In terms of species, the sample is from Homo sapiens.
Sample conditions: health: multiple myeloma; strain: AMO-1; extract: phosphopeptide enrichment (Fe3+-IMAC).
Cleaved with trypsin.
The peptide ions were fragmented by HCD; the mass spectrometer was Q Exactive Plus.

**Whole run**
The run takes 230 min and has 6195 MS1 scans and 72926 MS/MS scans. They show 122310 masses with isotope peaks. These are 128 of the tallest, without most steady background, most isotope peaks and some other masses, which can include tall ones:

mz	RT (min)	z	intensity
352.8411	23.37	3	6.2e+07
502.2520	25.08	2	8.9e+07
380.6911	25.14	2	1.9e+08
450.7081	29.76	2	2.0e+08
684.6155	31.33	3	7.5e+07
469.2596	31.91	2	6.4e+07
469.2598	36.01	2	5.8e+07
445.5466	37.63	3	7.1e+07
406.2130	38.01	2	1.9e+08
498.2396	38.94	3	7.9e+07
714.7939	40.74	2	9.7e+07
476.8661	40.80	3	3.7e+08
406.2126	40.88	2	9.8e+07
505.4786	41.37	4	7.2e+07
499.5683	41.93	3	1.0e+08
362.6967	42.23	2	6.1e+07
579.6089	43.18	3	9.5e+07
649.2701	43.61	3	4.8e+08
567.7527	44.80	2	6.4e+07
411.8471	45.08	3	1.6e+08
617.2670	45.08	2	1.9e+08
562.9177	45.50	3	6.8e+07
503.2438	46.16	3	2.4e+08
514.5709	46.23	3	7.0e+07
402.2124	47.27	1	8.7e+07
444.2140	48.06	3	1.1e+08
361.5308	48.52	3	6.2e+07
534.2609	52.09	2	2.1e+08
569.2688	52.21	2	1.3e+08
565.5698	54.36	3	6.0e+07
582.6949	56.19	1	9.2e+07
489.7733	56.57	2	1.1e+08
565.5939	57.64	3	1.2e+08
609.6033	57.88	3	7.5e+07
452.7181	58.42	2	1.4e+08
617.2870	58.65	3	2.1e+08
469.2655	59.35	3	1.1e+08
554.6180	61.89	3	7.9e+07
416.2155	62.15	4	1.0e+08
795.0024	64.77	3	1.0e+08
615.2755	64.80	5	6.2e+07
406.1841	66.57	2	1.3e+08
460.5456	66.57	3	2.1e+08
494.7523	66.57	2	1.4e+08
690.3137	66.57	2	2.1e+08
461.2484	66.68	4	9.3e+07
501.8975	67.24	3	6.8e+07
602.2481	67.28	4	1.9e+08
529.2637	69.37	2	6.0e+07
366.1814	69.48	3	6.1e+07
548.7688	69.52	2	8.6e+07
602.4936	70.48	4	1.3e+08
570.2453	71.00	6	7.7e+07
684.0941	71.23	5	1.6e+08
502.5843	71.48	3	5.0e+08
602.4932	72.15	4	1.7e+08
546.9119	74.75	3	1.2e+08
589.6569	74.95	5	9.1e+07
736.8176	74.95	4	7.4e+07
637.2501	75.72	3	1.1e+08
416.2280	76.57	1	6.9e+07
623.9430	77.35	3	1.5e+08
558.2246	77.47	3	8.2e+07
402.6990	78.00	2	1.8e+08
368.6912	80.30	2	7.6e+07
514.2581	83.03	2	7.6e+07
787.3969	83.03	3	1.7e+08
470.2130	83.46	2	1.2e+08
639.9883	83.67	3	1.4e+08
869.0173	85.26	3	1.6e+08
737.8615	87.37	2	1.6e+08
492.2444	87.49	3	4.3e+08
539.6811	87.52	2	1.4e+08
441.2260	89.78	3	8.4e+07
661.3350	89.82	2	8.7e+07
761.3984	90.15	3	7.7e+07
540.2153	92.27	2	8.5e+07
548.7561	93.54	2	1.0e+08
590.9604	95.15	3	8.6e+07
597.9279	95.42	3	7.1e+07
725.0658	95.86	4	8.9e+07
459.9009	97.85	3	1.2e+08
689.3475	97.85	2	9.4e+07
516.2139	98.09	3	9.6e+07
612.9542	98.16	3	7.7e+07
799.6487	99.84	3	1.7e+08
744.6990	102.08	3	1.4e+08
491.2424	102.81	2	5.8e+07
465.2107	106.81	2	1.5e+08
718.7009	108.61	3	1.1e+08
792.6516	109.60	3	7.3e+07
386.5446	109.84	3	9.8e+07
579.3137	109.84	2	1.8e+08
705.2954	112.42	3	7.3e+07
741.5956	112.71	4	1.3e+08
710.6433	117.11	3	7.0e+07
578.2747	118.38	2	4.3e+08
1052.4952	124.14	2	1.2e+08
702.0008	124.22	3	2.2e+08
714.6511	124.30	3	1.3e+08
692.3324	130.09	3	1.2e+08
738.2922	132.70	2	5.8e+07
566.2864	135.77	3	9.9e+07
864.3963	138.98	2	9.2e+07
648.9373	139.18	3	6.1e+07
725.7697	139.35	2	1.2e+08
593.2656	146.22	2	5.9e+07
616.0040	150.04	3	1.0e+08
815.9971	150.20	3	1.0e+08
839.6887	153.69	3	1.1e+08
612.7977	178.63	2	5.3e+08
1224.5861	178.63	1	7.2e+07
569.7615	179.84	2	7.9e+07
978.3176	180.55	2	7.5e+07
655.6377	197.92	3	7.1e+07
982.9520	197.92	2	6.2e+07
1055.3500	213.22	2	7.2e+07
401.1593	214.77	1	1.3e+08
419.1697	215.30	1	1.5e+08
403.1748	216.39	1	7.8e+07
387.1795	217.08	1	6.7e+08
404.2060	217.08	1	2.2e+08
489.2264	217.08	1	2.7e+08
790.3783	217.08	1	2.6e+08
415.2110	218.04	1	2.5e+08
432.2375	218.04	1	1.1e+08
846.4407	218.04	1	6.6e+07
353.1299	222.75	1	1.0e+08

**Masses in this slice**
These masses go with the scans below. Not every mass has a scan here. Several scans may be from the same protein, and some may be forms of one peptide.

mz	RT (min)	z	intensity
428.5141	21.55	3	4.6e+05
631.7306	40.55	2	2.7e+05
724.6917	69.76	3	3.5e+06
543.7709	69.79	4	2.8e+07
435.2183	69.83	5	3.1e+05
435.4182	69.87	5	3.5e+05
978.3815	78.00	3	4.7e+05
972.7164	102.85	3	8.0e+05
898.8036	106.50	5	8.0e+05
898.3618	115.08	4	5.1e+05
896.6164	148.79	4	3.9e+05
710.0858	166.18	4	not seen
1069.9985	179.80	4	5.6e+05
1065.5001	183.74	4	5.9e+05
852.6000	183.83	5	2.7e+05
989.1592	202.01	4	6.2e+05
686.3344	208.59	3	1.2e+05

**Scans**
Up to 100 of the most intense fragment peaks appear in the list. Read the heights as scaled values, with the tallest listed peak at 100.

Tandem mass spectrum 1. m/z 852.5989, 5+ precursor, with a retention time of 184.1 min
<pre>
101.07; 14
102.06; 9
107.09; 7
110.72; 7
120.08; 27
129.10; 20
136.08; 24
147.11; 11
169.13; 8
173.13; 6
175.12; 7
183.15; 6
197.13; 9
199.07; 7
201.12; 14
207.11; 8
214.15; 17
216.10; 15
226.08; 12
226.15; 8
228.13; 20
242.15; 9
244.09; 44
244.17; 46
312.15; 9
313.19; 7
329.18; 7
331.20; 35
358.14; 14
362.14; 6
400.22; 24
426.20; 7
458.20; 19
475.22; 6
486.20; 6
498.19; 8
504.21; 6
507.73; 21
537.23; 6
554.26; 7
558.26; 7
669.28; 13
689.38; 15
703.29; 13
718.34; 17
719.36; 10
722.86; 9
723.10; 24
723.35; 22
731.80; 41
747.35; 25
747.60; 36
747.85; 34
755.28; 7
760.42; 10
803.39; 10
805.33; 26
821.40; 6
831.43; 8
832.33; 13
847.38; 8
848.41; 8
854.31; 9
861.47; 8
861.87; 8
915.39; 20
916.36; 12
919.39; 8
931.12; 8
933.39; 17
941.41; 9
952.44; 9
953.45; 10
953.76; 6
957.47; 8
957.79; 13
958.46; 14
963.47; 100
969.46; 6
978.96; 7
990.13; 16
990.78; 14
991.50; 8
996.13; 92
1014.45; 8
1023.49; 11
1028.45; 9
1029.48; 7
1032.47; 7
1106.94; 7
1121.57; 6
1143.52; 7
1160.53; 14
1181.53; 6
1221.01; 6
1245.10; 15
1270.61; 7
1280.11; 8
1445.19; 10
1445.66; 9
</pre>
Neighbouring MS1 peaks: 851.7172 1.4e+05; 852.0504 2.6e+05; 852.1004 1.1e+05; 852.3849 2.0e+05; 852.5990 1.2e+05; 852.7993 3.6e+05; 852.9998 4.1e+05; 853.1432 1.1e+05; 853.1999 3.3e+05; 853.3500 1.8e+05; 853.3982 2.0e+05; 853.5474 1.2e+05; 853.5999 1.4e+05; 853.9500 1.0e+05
Marked peaks:
147.11 y1 +K
331.20 y3 +PS
498.19 y4 +S[Phospho]
941.41 y8
996.13 y26^3+
244.09 b2 +NE
358.14 b3 +N
554.26 b5 +PV
669.28 b6 +D
832.33 b7 +Y
933.39 b8 +T
1032.47 b9 +V
1160.53 b10 +Q
129.10 y1-H2O
313.19 y3-H2O
400.22 y4-H3PO4
329.18 y6-H3PO4^2+
958.46 y9-H3PO4
978.96 y17-H3PO4^2+
1029.48 y18-H3PO4^2+
226.08 b2-H2O
537.23 b5-NH3
915.39 b8-H2O
916.36 b8-NH3
1014.45 b9-H2O
1143.52 b10-NH3
216.10 a2
312.15 internal PVD
426.20 internal NPVD
475.22 internal PVDY
101.07 Q immonium
102.06 E immonium
136.08 Y immonium
Peptide matches:
1. NENPVDYTVQIPPSTTYAITPMKRPMEEDGEEKS[Phospho]PSK [85%]
Protein: Interleukin enhancer-binding factor 3 (ILF3, Q12906)

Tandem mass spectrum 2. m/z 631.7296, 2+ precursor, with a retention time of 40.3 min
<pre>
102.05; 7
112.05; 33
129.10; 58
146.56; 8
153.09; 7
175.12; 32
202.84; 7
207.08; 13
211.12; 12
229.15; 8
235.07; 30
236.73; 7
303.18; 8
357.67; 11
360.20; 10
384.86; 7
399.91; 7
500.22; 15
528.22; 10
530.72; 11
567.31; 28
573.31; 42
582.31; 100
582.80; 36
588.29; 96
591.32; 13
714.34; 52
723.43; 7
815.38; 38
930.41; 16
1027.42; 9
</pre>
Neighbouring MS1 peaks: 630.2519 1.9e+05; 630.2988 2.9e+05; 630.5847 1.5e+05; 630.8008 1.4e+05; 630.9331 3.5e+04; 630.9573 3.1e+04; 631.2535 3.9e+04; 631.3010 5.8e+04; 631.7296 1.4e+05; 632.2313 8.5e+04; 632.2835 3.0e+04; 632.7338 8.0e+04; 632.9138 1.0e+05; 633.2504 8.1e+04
Marked peaks:
175.12 y1 +R
303.18 y2 +Q
588.29 y5 +PGM
235.07 b2 +M[Oxidation]S
714.34 y7-H3PO4
357.67 y7-H3PO4^2+
815.38 y8-H3PO4
930.41 y9-H3PO4
207.08 a2
Peptide matches:
1. M[Oxidation]SDTGS[Phospho]PGMQR [99%]
Protein: Kinesin-like protein KIF1B (KIF1B, O60333)

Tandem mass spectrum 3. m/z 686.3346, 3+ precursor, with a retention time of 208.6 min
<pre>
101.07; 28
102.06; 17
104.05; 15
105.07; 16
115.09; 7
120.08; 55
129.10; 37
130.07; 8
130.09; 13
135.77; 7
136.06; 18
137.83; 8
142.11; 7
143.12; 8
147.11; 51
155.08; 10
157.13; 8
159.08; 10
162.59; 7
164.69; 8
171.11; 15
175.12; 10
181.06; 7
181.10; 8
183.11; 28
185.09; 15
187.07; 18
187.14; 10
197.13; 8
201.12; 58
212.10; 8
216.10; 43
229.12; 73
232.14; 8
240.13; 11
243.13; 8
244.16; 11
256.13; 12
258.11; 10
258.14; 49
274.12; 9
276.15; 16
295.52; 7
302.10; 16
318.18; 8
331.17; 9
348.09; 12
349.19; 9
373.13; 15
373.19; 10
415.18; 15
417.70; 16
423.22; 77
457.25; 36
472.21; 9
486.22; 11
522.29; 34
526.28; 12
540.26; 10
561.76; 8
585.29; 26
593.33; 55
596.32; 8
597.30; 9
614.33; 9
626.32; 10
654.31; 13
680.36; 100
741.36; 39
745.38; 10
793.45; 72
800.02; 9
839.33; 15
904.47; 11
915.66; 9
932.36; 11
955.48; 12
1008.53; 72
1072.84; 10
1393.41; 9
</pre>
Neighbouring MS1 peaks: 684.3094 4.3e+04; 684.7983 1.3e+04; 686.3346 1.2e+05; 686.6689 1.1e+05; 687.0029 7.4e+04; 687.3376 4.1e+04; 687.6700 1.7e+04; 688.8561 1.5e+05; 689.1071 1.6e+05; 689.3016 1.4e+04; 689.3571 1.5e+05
Marked peaks:
147.11 y1 +K
276.15 y2 +E
423.22 y3 +F
522.29 y4 +V
593.33 y5 +A
680.36 y6 +S
793.45 y7 +L
1008.53 y9 +SQ
229.12 b2 +LD
415.18 b4 +AD
486.22 b5 +A
585.29 b6 +V
129.10 y1-H2O
130.09 y1-NH3
258.14 y2-H2O
904.47 y8-NH3
596.32 y11-NH3^2+
654.31 b7-H3PO4
201.12 a2
143.12 internal AV-CO
159.08 internal SA
171.11 internal AV
187.07 internal DA
216.10 internal SQ
258.11 internal ADA
302.10 internal DAD
318.18 internal AVF
373.13 internal DADA
101.07 Q immonium
102.06 E immonium
120.08 F immonium
Peptide matches:
1. LDADAVS[Phospho]PTVSQLSAVFEK [90%]
2. LDADAVSPT[Phospho]VSQLSAVFEK [10%]
The fragments leave the site open.
Protein: Neurabin-2 (PPP1R9B, Q96SB3)

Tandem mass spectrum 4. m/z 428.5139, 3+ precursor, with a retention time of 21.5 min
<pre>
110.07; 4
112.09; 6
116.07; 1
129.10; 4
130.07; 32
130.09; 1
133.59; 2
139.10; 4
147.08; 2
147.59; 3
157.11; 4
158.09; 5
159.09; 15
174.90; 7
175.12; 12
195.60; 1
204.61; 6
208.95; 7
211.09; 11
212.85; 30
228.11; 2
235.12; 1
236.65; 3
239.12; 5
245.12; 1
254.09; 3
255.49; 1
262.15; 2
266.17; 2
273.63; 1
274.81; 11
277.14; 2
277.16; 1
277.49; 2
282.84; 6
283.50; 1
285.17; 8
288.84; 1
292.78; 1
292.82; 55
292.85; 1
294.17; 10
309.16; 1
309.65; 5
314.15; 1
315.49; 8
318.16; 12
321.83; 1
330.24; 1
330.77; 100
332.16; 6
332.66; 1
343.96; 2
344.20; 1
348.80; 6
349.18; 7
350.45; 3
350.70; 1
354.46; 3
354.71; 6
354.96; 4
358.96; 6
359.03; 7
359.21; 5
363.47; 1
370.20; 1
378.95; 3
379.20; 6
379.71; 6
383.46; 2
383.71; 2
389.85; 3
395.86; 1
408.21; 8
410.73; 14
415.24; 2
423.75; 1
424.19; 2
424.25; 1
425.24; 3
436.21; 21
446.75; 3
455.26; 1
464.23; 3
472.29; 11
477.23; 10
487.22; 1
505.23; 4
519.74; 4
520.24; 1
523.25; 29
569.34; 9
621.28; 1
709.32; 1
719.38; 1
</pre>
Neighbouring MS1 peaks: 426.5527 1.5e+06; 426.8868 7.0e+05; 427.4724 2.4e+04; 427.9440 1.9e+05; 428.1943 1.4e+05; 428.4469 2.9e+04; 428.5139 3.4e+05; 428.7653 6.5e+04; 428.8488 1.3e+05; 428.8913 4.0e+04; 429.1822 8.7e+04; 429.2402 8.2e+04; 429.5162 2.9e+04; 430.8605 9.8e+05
Marked peaks:
175.12 y1 +R
262.15 y2 +S
349.18 y3 +S
436.21 y4 +S
523.25 y5 +S
709.32 y6 +W
294.17 b2 +RH
147.59 b2^2+
408.21 b3 +N
204.61 b3^2+
157.11 y1-H2O
158.09 y1-NH3
245.12 y2-NH3
332.16 y3-NH3
505.23 y5-H2O
277.14 b2-NH3
195.60 b3-H2O^2+
477.23 b4-H3PO4
239.12 b4-H3PO4^2+
266.17 a2
395.86 parent-H3PO4^3+
110.07 H immonium
112.09 R-NH3 immonium
159.09 W immonium
Peptide matches:
1. RHNS[Phospho]WSSSSR [99%]
Protein: Enhancer of mRNA-decapping protein 3 (EDC3, Q96F86)

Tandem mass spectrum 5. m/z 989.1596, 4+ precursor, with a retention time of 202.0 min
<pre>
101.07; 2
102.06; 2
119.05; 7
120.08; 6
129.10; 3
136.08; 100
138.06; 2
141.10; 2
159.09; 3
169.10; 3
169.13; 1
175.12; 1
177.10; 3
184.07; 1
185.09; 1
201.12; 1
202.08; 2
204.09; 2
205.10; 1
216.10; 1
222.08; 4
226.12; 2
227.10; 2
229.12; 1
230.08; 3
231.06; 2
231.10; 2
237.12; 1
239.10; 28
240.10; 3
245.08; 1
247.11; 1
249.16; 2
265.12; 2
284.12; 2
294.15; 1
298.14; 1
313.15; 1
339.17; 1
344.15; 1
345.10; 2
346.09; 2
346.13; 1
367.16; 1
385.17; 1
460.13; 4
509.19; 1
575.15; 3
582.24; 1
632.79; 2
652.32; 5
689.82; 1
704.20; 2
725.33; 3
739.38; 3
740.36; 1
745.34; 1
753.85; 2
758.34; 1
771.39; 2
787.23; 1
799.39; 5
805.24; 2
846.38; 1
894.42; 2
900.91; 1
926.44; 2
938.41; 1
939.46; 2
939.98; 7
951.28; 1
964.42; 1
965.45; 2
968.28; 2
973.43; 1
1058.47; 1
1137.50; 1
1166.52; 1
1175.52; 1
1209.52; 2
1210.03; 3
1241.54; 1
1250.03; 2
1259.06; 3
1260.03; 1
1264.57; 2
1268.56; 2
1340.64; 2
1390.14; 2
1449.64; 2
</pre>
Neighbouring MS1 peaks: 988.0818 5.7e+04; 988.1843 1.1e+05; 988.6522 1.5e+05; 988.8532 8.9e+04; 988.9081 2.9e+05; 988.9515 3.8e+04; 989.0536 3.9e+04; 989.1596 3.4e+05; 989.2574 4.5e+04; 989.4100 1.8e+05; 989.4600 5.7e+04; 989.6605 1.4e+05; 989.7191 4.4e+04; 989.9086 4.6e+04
Marked peaks:
239.10 y2 +YG
582.24 y5 +DDL
205.10 b2 +GF
652.32 b6
799.39 b7 +F
965.45 b9-H3PO4
632.79 b12-H3PO4^2+
689.82 b14-H3PO4^2+
725.33 b15-H3PO4^2+
753.85 b16-H3PO4^2+
177.10 a2
771.39 a7
184.07 internal GSG-H2O
185.09 internal PS
201.12 internal DL-CO
202.08 internal GSG
216.10 internal SQ
226.12 internal AGP
229.12 internal DL
230.08 internal DN
231.06 internal DD
231.10 internal TE
237.12 internal YT-CO
245.08 internal ED
247.11 internal YT-H2O
265.12 internal YT
313.15 internal PSQ
344.15 internal DDL
345.10 internal DND
346.09 internal DDD
346.13 internal TED
460.13 internal DNDD
509.19 internal YTED
101.07 Q immonium
102.06 E immonium
120.08 F immonium
136.08 Y immonium
Peptide matches:
1. GFGSFRFPS[Phospho]GNQGGAGPSQGSGGGTGGSVYTEDNDDDLYG as its M+2 isotope [70%]
Protein: Transitional endoplasmic reticulum ATPase (VCP, P55072), if the peptide is right

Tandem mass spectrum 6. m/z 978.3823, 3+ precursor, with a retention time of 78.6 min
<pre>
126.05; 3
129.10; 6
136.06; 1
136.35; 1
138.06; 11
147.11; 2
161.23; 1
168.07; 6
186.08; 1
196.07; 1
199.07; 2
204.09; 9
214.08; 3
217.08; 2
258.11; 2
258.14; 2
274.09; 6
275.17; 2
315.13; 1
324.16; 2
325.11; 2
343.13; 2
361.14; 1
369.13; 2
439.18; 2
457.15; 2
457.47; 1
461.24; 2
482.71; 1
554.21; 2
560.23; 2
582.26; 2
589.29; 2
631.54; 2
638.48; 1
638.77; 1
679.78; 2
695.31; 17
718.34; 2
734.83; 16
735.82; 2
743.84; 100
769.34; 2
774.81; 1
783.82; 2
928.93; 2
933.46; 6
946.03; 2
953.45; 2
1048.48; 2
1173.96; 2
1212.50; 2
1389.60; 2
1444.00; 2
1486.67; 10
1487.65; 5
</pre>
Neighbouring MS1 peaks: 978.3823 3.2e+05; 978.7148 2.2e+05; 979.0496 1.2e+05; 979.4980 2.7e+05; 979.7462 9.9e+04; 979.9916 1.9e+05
Marked peaks:
147.11 y1 +K
275.17 y2 +Q
461.24 y4 +GE
589.29 y6 +GA
718.34 y7 +E
933.46 y9 +SK
1048.48 y10 +D
582.26 y11^2+ +D
1389.60 y13 +PE
695.31 y13^2+
1486.67 y14 +P
743.84 y14^2+
361.14 b4
560.23 b6 +QA
129.10 y1-H2O
258.14 y2-NH3
734.83 y14-H2O^2+
214.08 b3-H2O
343.13 b4-H2O
199.07 internal SE-H2O
217.08 internal SE
258.11 internal EQ
324.16 internal PPE
439.18 internal PPED
457.15 internal PEDD
554.21 internal PPEDD
Peptide matches:
1. GSSEQAES[Phospho]DNM[Oxidation]DVPPEDDSKEGAGEQK as its M+1 isotope [80%]
2. GSSEQAES[Phospho]DN[Deamidated]M[Oxidation]DVPPEDDSKEGAGEQK [5%]
Either deamidation, or the instrument picked a heavier isotope.
Protein: Interleukin enhancer-binding factor 3 (ILF3, Q12906)

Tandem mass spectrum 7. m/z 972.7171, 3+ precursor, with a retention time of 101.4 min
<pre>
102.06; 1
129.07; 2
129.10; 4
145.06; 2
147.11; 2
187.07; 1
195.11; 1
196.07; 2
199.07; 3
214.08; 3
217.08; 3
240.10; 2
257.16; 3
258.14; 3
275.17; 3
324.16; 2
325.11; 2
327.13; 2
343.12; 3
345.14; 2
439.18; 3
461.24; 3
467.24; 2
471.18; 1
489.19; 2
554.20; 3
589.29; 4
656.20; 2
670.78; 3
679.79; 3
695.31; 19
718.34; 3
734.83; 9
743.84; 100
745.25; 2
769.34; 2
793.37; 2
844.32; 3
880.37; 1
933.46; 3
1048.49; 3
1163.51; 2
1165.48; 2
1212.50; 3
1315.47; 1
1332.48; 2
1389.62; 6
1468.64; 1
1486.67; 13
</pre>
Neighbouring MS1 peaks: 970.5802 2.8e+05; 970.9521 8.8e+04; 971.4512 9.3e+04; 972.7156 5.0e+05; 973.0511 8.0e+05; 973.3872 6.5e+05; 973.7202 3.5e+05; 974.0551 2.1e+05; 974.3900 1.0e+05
Marked peaks:
147.11 y1 +K
275.17 y2 +Q
461.24 y4 +GE
589.29 y6 +GA
718.34 y7 +E
933.46 y9 +SK
467.24 y9^2+
1048.49 y10 +D
1163.51 y11 +D
1389.62 y13 +PE
695.31 y13^2+
1486.67 y14 +P
743.84 y14^2+
793.37 y15^2+ +V
145.06 b2 +GS
489.19 b5 +SEQ
129.10 y1-H2O
257.16 y2-H2O
258.14 y2-NH3
1468.64 y14-H2O
734.83 y14-H2O^2+
1165.48 y22-H3PO4^2+
214.08 b3-H2O
343.12 b4-H2O
471.18 b5-H2O
129.07 internal GA
187.07 internal EG
195.11 internal PP
199.07 internal SE-H2O
217.08 internal SE
324.16 internal PPE
327.13 internal SEQ-H2O
345.14 internal SEQ
439.18 internal PPED
554.20 internal PPEDD
102.06 E immonium
Peptide matches:
1. GSSEQAES[Phospho]DNMDVPPEDDSKEGAGEQK [85%]
2. GSS[Phospho]EQAESDNMDVPPEDDSKEGAGEQK [10%]
The fragments leave the site open.
Protein: Interleukin enhancer-binding factor 3 (ILF3, Q12906)

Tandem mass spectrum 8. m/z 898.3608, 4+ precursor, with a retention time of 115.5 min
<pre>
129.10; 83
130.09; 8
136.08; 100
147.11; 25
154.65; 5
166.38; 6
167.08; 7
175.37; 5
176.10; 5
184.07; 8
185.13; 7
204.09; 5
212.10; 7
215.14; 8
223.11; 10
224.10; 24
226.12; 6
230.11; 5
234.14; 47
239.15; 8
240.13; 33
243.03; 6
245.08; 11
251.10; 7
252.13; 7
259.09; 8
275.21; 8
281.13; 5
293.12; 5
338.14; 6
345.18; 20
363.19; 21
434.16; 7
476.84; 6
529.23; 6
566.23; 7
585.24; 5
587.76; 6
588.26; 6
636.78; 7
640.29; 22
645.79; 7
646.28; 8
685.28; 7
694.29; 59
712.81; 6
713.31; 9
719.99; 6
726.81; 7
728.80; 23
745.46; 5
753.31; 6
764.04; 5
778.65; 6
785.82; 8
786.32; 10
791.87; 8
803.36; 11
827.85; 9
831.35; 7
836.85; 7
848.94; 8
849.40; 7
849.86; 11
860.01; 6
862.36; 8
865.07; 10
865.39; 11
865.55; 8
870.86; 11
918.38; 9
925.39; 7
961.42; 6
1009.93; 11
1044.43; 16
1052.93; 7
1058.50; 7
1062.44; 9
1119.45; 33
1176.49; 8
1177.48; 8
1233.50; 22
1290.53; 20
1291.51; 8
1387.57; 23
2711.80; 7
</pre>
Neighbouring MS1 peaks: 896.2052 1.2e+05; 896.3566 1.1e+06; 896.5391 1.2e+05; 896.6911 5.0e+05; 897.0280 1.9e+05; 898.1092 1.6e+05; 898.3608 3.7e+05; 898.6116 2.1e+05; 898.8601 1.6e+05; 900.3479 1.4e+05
Marked peaks:
147.11 y1 +K
234.14 y2 +S
363.19 y3 +E
640.29 y5 +NY
803.36 y6 +Y
918.38 y7 +D
1062.44 y9 +GS
1119.45 y10 +G
1176.49 y11 +G
1233.50 y12 +G
1290.53 y13 +G
1387.57 y14 +P
694.29 y14^2+
529.23 b10^2+
961.42 b17^2+
786.32 b21^3+
862.36 b25^3+
129.10 y1-H2O
130.09 y1-NH3
345.18 y3-H2O
1044.43 y9-H2O
685.28 y14-H2O^2+
728.80 y15-H3PO4^2+
785.82 y16-H3PO4^2+
239.15 b2-H2O
240.13 b2-NH3
645.79 b12-NH3^2+
726.81 b13-H2O^2+
827.85 b15-NH3^2+
870.86 b16-H2O^2+
1009.93 b18-NH3^2+
1052.93 b19-H3PO4^2+
212.10 internal PGG
223.11 internal SY-CO
251.10 internal SY
293.12 internal YE
136.08 Y immonium
Peptide matches:
1. QKGYNHGQGSYSYSNSYNS[Phospho]PGGGGGSDYNYESK as its M+1 isotope [60%]
2. QKGYNHGQGSYSYSN[Deamidated]SYNS[Phospho]PGGGGGSDYNYESK [10%]
3. QKGYN[Deamidated]HGQGSYSYSNSYNS[Phospho]PGGGGGSDYNYESK [10%]
4. QKGYNHGQGS[Phospho]YSYSNSYNSPGGGGGSDYNYESK as its M+1 isotope [5%]
Protein: Interleukin enhancer-binding factor 3 (ILF3, Q12906)

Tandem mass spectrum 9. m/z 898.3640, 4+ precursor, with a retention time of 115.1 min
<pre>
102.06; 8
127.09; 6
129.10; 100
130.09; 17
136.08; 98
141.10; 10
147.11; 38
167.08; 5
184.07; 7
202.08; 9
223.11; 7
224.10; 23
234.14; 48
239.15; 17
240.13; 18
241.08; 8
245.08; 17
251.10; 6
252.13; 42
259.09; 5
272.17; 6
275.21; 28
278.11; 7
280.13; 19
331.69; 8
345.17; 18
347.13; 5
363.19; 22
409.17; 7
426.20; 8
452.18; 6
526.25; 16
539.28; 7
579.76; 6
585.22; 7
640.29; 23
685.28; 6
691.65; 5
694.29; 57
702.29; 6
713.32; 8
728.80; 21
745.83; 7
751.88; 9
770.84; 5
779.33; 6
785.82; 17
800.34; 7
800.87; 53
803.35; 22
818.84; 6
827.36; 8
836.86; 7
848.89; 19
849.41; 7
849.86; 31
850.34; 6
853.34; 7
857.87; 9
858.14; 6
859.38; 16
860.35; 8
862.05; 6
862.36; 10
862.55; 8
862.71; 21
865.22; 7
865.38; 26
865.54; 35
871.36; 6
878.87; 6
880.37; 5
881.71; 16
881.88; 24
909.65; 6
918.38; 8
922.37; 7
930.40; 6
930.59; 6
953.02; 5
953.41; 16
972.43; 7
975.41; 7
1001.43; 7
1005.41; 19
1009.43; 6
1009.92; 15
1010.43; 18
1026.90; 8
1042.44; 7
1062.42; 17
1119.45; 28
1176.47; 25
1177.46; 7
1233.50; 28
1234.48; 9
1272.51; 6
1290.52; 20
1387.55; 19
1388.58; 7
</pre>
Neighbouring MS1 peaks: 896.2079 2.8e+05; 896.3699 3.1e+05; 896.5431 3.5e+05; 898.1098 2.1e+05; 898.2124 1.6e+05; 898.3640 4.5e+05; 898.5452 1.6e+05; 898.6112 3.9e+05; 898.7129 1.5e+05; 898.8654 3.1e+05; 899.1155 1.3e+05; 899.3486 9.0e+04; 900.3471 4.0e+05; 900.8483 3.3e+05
Marked peaks:
147.11 y1 +K
234.14 y2 +S
363.19 y3 +E
526.25 y4 +Y
640.29 y5 +N
803.35 y6 +Y
918.38 y7 +D
1005.41 y8 +S
1062.42 y9 +G
1119.45 y10 +G
1176.47 y11 +G
1233.50 y12 +G
1290.52 y13 +G
1387.55 y14 +P
694.29 y14^2+
779.33 b14^2+
129.10 y1-H2O
130.09 y1-NH3
345.17 y3-H2O
1272.51 y13-H2O
685.28 y14-H2O^2+
728.80 y15-H3PO4^2+
785.82 y16-H3PO4^2+
239.15 b2-H2O
240.13 b2-NH3
953.41 b9-NH3
770.84 b14-NH3^2+
827.36 b15-H2O^2+
871.36 b16-NH3^2+
1009.43 b18-H2O^2+
1009.92 b18-NH3^2+
184.07 internal SN-H2O
202.08 internal SN
223.11 internal SY-CO
251.10 internal SY
278.11 internal YN
102.06 E immonium
136.08 Y immonium
Peptide matches:
1. QKGYNHGQGSYSYSNSYNS[Phospho]PGGGGGSDYNYESK as its M+1 isotope [90%]
Protein: Interleukin enhancer-binding factor 3 (ILF3, Q12906)

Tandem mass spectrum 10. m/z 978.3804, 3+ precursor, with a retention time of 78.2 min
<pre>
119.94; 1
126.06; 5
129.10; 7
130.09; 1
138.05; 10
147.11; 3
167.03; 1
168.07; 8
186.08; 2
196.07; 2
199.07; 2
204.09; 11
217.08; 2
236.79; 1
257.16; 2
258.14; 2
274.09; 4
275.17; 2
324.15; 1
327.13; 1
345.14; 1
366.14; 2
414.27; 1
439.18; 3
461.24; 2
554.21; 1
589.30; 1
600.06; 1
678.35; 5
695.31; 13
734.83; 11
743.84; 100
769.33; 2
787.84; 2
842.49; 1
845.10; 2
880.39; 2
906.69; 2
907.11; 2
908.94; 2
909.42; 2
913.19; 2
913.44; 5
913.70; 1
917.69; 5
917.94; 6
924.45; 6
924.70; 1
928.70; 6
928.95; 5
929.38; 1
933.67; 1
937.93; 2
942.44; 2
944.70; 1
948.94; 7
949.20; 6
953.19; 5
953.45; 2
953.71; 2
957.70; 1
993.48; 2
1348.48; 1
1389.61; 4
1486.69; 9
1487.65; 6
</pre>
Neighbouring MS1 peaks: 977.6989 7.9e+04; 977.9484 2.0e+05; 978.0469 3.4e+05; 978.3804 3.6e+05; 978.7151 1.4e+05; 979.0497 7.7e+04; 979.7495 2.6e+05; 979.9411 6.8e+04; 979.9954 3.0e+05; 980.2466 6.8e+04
Marked peaks:
147.11 y1 +K
275.17 y2 +Q
461.24 y4 +GE
589.30 y6 +GA
1389.61 y13
695.31 y13^2+
1486.69 y14 +P
743.84 y14^2+
129.10 y1-H2O
130.09 y1-NH3
257.16 y2-H2O
258.14 y2-NH3
734.83 y14-H2O^2+
1348.48 b13-H3PO4
199.07 internal SE-H2O
217.08 internal SE
324.15 internal PPE
327.13 internal SEQ-H2O
345.14 internal SEQ
439.18 internal PPED
554.21 internal PPEDD
Peptide matches:
1. GSSEQAES[Phospho]DNM[Oxidation]DVPPEDDSKEGAGEQK as its M+1 isotope [20%]
2. GSS[Phospho]EQAESDNM[Oxidation]DVPPEDDSKEGAGEQK as its M+1 isotope [20%]
3. GS[Phospho]SEQAESDNM[Oxidation]DVPPEDDSKEGAGEQK as its M+1 isotope [15%]
The fragments leave the site open.
Protein: Interleukin enhancer-binding factor 3 (ILF3, Q12906), if the peptide is right

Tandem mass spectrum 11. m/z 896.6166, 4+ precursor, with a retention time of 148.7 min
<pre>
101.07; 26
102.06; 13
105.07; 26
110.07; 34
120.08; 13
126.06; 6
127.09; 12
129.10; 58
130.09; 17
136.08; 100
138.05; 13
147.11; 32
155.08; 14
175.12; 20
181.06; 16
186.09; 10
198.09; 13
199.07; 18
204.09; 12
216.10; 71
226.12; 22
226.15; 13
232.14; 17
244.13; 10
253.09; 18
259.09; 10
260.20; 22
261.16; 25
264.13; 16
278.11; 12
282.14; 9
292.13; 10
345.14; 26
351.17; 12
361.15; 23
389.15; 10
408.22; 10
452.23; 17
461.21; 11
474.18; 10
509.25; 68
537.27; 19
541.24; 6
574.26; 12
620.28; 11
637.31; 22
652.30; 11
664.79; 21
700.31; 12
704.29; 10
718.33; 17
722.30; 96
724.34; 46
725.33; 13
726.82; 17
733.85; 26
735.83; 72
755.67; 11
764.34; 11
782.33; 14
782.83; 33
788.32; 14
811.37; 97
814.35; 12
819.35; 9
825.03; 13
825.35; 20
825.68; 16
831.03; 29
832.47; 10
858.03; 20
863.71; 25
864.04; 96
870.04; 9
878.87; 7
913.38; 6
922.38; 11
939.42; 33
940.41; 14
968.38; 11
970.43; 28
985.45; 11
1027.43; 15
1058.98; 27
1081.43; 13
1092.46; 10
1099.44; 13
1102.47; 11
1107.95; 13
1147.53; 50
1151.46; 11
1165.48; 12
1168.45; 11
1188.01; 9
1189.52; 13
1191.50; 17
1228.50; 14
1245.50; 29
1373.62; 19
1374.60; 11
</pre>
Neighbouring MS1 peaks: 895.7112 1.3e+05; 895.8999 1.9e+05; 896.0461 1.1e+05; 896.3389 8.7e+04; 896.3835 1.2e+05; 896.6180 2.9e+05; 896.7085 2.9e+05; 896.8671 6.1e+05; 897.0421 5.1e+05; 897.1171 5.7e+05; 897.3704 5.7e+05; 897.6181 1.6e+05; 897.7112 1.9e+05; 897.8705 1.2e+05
Marked peaks:
175.12 y1 +R
232.14 y2 +G
452.23 y4 +GY
509.25 y5 +G
637.31 y6 +Q
724.34 y7 +S
811.37 y8 +S
939.42 y9 +Q
1189.52 y11 +SY
1373.62 y13 +PS
735.83 y14^2+ +P
764.34 y15^2+ +G
186.09 b2 +QG
1099.44 b10
620.28 y6-NH3
461.21 y9-H2O^2+
726.82 y14-H2O^2+
1102.47 y22-NH3^2+
389.15 b4-NH3
968.38 b9-NH3
1081.43 b10-H2O
1168.45 b11-H3PO4
101.07 a1
264.13 internal PPS-H2O
278.11 internal GGY
282.14 internal PPS
541.24 internal PGSGQN
136.08 Y immonium
Peptide matches:
1. QGGYSQSNYNS[Phospho]PGSGQNYSGPPSSYQSSQGGYGR [50%]
2. QGGYSQSNYNSPGS[Phospho]GQNYSGPPSSYQSSQGGYGR [15%]
3. QGGYSQSNYNSPGSGQNY[Phospho]SGPPSSYQSSQGGYGR [10%]
4. QGGYS[Phospho]QSNYNSPGSGQNYSGPPSSYQSSQGGYGR [5%]
The fragments leave the site open.
Protein: Interleukin enhancer-binding factor 3 (ILF3, Q12906), if the peptide is right

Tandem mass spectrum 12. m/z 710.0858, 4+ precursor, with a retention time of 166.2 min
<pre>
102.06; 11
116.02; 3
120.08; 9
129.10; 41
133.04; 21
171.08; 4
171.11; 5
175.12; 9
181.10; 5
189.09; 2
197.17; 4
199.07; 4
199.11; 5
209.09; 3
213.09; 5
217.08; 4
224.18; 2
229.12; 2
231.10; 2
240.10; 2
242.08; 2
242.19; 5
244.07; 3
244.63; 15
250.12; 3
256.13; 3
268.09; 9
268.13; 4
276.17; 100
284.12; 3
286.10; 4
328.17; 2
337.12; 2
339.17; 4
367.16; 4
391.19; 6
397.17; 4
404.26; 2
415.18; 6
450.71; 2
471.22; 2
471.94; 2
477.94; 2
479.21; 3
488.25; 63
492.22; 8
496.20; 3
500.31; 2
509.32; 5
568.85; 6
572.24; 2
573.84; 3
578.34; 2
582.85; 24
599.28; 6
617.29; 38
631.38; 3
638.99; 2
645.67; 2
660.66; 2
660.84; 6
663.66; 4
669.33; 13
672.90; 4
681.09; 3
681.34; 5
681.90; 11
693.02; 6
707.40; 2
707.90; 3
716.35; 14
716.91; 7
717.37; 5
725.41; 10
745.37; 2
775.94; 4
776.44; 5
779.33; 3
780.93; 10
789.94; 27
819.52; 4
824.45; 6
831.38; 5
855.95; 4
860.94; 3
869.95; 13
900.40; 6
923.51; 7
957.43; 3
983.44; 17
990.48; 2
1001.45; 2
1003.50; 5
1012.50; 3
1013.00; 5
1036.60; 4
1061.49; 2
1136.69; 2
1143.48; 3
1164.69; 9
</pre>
Marked peaks:
175.12 y1 +R
276.17 y2 +T
391.19 y3 +D
488.25 y4 +P
244.63 y4^2+
617.29 y5 +E
716.35 y6 +V
831.38 y7 +D
242.19 b2 +KL
819.52 b8
509.32 b10^2+ +PT
1164.69 b11 +F
582.85 b11^2+
631.38 b12^2+ +P
681.90 b13^2+ +T
725.41 b14^2+ +S
789.94 b15^2+ +E
869.95 b16^2+ +C[Carbamidomethyl]
1061.49 b19^2+ +TS[Phospho]D
471.22 y4-NH3
599.28 y5-H2O
900.40 y8-H3PO4
450.71 y8-H3PO4^2+
1001.45 y9-H3PO4
224.18 b2-H2O
500.31 b10-H2O^2+
573.84 b11-H2O^2+
672.90 b13-H2O^2+
716.91 b14-NH3^2+
780.93 b15-H2O^2+
860.94 b16-H2O^2+
1012.50 b19-H3PO4^2+
171.08 internal TS-H2O
171.11 internal LG
181.10 internal PT-H2O
189.09 internal TS
199.07 internal SE-H2O
199.11 internal PT
213.09 internal PD
217.08 internal SE
229.12 internal VE
415.18 internal PTSE
102.06 E immonium
120.08 F immonium
133.04 C(cam) immonium
1013.00 b19-H3PO4^2+ isotope
Peptide matches:
1. KLGPGRPLPTFPTSEC[Carbamidomethyl]TS[Phospho]DVEPDTR [95%]
Protein: ATP-dependent RNA helicase DDX54 (DDX54, Q8TDD1)

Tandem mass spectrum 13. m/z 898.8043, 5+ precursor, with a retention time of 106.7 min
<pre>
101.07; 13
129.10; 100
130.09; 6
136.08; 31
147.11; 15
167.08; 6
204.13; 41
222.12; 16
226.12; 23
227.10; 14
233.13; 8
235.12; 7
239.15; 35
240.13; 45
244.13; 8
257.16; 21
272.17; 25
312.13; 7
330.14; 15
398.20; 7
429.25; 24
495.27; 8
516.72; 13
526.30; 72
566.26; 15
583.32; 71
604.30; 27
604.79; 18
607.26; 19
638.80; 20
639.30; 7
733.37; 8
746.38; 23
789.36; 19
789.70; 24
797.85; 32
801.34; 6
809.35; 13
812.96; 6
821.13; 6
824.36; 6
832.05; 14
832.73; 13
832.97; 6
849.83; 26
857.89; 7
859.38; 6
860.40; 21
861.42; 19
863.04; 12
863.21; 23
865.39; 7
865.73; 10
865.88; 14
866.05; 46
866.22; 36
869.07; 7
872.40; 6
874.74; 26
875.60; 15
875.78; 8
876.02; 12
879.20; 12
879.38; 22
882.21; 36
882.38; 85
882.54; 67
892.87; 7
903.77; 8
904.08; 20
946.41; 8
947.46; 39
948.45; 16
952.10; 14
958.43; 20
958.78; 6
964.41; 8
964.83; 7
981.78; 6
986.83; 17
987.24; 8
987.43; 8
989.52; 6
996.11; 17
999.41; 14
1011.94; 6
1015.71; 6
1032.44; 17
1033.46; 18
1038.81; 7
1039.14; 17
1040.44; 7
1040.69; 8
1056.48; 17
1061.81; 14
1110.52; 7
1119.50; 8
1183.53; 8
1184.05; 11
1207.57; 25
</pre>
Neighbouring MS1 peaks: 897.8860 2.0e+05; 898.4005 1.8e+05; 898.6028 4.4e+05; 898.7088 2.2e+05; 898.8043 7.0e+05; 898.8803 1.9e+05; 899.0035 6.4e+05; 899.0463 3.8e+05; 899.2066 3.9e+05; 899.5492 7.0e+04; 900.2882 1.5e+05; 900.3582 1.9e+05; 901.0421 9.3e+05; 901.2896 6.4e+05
Marked peaks:
147.11 y1 +K
204.13 y2 +G
429.25 y4 +PQ
526.30 y5 +P
583.32 y6 +G
746.38 y7 +Y
947.46 y9 +SN
1110.52 y10 +Y
1207.57 y11 +P
604.30 y11^2+
1032.44 y27^3+
257.16 b2 +KQ
733.37 b7
861.42 b8 +Q
989.52 b9 +K
495.27 b9^2+
639.30 b18^3+
1119.50 b21^2+ +HQG
1183.53 b22^2+ +Q
832.05 b23^3+ +Q
874.74 b24^3+ +Q
903.77 b25^3+ +S
996.11 b27^3+ +YN
1038.81 b28^3+ +Q
129.10 y1-H2O
130.09 y1-NH3
638.80 y12-H3PO4^2+
239.15 b2-H2O
240.13 b2-NH3
101.07 Q immonium
136.08 Y immonium
Peptide matches:
1. KQPHGGQQKPSYGSGYQSHQGQQQSYNQS[Phospho]PYSNYGPPQGK as its M+2 isotope [80%]
Protein: Interleukin enhancer-binding factor 3 (ILF3, Q12906), if the peptide is right

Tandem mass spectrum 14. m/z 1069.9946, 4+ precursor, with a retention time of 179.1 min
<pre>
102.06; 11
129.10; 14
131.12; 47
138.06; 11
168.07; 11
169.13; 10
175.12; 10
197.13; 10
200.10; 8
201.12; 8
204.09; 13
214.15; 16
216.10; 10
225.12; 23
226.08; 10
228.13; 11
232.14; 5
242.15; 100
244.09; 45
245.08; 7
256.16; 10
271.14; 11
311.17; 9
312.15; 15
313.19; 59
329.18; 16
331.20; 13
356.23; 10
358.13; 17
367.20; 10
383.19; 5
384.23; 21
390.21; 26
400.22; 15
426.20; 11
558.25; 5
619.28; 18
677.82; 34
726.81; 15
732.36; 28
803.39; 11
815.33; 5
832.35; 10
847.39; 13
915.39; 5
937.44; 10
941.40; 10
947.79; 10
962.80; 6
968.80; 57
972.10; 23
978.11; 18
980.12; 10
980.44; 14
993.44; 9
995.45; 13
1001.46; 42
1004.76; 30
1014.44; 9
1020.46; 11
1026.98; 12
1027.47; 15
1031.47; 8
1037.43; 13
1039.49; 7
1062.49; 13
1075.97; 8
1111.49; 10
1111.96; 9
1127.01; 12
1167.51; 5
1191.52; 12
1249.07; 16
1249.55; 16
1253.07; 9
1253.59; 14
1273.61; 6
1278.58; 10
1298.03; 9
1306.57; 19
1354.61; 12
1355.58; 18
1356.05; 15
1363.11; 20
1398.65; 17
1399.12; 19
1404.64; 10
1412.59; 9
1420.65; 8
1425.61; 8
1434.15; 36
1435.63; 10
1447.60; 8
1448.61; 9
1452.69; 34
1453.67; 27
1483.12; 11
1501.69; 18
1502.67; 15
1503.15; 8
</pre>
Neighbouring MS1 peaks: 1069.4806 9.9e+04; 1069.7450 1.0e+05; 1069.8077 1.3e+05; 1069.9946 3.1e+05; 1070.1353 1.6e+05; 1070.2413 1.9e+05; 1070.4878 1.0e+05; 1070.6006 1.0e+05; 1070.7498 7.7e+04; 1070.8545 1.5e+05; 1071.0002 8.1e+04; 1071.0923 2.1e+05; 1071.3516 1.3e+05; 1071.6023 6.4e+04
Marked peaks:
331.20 y3 +PSK
941.40 y8
1404.64 y24^2+
1501.69 y26^2+ +PP
1001.46 y26^3+
244.09 b2 +NE
358.13 b3 +N
832.35 b7
1273.61 b11
129.10 y1-H2O
313.19 y3-H2O
400.22 y4-H3PO4
329.18 y6-H3PO4^2+
1452.69 y26-H3PO4^2+
226.08 b2-H2O
815.33 b7-NH3
915.39 b8-H2O
1014.44 b9-H2O
216.10 a2
311.17 internal NPV
312.15 internal PVD
383.19 internal PPST
426.20 internal NPVD
102.06 E immonium
Peptide matches:
1. NENPVDYTVQIPPSTTYAITPM[Oxidation]KRPMEEDGEEKS[Phospho]PSK as its M+2 isotope [45%]
2. NENPVDYTVQIPPSTTYAITPMKRPM[Oxidation]EEDGEEKS[Phospho]PSK as its M+2 isotope [35%]
3. NENPVDYTVQIPPSTTYAITPM[Oxidation]KRPMEEDGEEKSPS[Phospho]K as its M+2 isotope [5%]
The fragments leave the site open.
Protein: Interleukin enhancer-binding factor 3 (ILF3, Q12906)

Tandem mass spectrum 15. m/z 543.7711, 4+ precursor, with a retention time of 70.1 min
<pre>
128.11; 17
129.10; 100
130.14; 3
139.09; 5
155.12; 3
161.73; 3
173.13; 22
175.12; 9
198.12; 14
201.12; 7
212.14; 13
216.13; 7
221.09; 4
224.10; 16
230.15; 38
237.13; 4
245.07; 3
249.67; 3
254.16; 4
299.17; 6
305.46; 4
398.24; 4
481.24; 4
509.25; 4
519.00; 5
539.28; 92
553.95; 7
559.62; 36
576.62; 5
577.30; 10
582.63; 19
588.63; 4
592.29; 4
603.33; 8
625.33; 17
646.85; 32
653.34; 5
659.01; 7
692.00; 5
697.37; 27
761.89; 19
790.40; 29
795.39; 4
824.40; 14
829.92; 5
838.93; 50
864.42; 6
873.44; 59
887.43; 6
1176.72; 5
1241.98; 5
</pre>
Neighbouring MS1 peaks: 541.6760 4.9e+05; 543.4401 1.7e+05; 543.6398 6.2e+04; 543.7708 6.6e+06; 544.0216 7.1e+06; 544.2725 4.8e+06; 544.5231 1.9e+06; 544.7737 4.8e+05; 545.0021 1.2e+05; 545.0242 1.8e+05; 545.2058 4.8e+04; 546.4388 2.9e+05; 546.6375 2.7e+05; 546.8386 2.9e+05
Marked peaks:
175.12 y1 +R
509.25 y5
824.40 y8 +PFA
539.28 y10^2+ +PR
603.33 y11^2+ +K
646.85 y12^2+ +S
697.37 y13^2+ +T
761.89 y14^2+ +E
790.40 y15^2+ +G
838.93 y16^2+ +P
559.62 y16^3+
519.00 y19^4+ +TKS[Phospho]
201.12 b2 +VT
829.92 y16-H2O^2+
873.44 y17-H3PO4^2+
398.24 b4-H3PO4
173.13 a2
198.12 internal SK-H2O
212.14 internal TK-H2O
216.13 internal SK
221.09 internal GY
230.15 internal TK
254.16 internal PR
Peptide matches:
1. VTKS[Phospho]PGETSKPRPFAGGGYR [99%]
Protein: NSFL1 cofactor p47 (NSFL1C, Q9UNZ2)

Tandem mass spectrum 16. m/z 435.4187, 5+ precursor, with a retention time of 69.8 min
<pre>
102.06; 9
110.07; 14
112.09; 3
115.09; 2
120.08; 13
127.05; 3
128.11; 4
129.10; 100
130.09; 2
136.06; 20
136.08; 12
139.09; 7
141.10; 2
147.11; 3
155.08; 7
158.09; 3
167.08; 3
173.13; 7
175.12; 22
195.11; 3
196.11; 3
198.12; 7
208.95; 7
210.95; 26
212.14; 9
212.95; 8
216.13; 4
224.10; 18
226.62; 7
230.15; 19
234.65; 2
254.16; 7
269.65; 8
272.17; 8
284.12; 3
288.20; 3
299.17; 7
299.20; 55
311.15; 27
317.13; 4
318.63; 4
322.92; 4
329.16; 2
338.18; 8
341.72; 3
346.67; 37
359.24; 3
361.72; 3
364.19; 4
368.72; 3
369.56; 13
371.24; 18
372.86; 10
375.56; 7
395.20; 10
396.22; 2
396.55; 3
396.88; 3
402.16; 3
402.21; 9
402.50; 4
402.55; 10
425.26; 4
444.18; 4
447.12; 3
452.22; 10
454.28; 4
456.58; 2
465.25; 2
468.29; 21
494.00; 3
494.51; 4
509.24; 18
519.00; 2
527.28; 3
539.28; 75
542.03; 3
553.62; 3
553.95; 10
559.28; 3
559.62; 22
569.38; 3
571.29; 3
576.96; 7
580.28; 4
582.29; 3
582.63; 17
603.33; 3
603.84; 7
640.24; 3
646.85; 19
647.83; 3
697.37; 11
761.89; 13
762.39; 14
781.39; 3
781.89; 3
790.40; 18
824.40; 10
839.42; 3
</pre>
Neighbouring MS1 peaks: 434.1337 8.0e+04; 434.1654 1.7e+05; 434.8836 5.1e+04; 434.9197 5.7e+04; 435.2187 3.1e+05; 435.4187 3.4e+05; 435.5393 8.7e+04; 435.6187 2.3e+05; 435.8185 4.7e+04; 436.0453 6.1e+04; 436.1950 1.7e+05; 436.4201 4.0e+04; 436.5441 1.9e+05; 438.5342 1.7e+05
Marked peaks:
175.12 y1 +R
338.18 y2 +Y
395.20 y3 +G
452.22 y4 +G
226.62 y4^2+
509.24 y5 +G
580.28 y6 +A
824.40 y8 +PF
539.28 y10^2+ +PR
603.33 y11^2+ +K
402.55 y11^3+
646.85 y12^2+ +S
697.37 y13^2+ +T
465.25 y13^3+
761.89 y14^2+ +E
790.40 y15^2+ +G
527.28 y15^3+
559.62 y16^3+ +P
158.09 y1-NH3
781.39 y15-H2O^2+
781.89 y15-NH3^2+
173.13 a2
284.12 internal PGE
102.06 E immonium
112.09 R-NH3 immonium
120.08 F immonium
136.08 Y immonium
603.84 y11^2+ isotope
762.39 y14^2+ isotope
Peptide matches:
1. VTKS[Phospho]PGETSKPRPFAGGGYR as its M+1 isotope [85%]
2. VT[Phospho]KSPGETSKPRPFAGGGYR as its M+1 isotope [10%]
The fragments leave the site open.
Protein: NSFL1 cofactor p47 (NSFL1C, Q9UNZ2)

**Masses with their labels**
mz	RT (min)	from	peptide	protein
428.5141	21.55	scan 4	RHNS[Phospho]WSSSSR	EDC3
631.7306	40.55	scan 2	M[Oxidation]SDTGS[Phospho]PGMQR	KIF1B
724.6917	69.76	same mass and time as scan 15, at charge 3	VTKS[Phospho]PGETSKPRPFAGGGYR	NSFL1C
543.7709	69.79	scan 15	VTKS[Phospho]PGETSKPRPFAGGGYR	NSFL1C
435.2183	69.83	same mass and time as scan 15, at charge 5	VTKS[Phospho]PGETSKPRPFAGGGYR	NSFL1C
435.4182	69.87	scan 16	VTKS[Phospho]PGETSKPRPFAGGGYR as its M+1 isotope (site uncertain)	NSFL1C
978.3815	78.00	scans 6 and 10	GSSEQAES[Phospho]DNM[Oxidation]DVPPEDDSKEGAGEQK as its M+1 isotope (uncertain)	ILF3
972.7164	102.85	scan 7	GSSEQAES[Phospho]DNMDVPPEDDSKEGAGEQK (site uncertain)	ILF3
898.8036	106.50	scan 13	KQPHGGQQKPSYGSGYQSHQGQQQSYNQS[Phospho]PYSNYGPPQGK as its M+2 isotope (uncertain)	ILF3, if the peptide is right
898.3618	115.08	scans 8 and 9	QKGYNHGQGSYSYSNSYNS[Phospho]PGGGGGSDYNYESK as its M+1 isotope	ILF3
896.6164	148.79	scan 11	QGGYSQSNYNS[Phospho]PGSGQNYSGPPSSYQSSQGGYGR (uncertain)	ILF3, if the peptide is right
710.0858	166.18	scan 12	KLGPGRPLPTFPTSEC[Carbamidomethyl]TS[Phospho]DVEPDTR	DDX54
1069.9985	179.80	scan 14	NENPVDYTVQIPPSTTYAITPM[Oxidation]KRPMEEDGEEKS[Phospho]PSK as its M+2 isotope (site uncertain)	ILF3
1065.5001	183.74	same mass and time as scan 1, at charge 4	NENPVDYTVQIPPSTTYAITPMKRPMEEDGEEKS[Phospho]PSK	ILF3
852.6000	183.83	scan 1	NENPVDYTVQIPPSTTYAITPMKRPMEEDGEEKS[Phospho]PSK	ILF3
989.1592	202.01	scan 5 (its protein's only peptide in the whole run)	GFGSFRFPS[Phospho]GNQGGAGPSQGSGGGTGGSVYTEDNDDDLYG as its M+2 isotope (uncertain)	VCP, if the peptide is right (rests on one peptide)
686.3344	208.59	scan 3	LDADAVS[Phospho]PTVSQLSAVFEK (site uncertain)	PPP1R9B

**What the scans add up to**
- Scans 1, 6, 7, 8, 9 and 14: 3 peptides of Interleukin enhancer-binding factor 3 (ILF3, Q12906). These scans cover residues 55-81, 349-385 and 774-806 of its 894 residues. Scans 10, 11 and 13 may belong here too.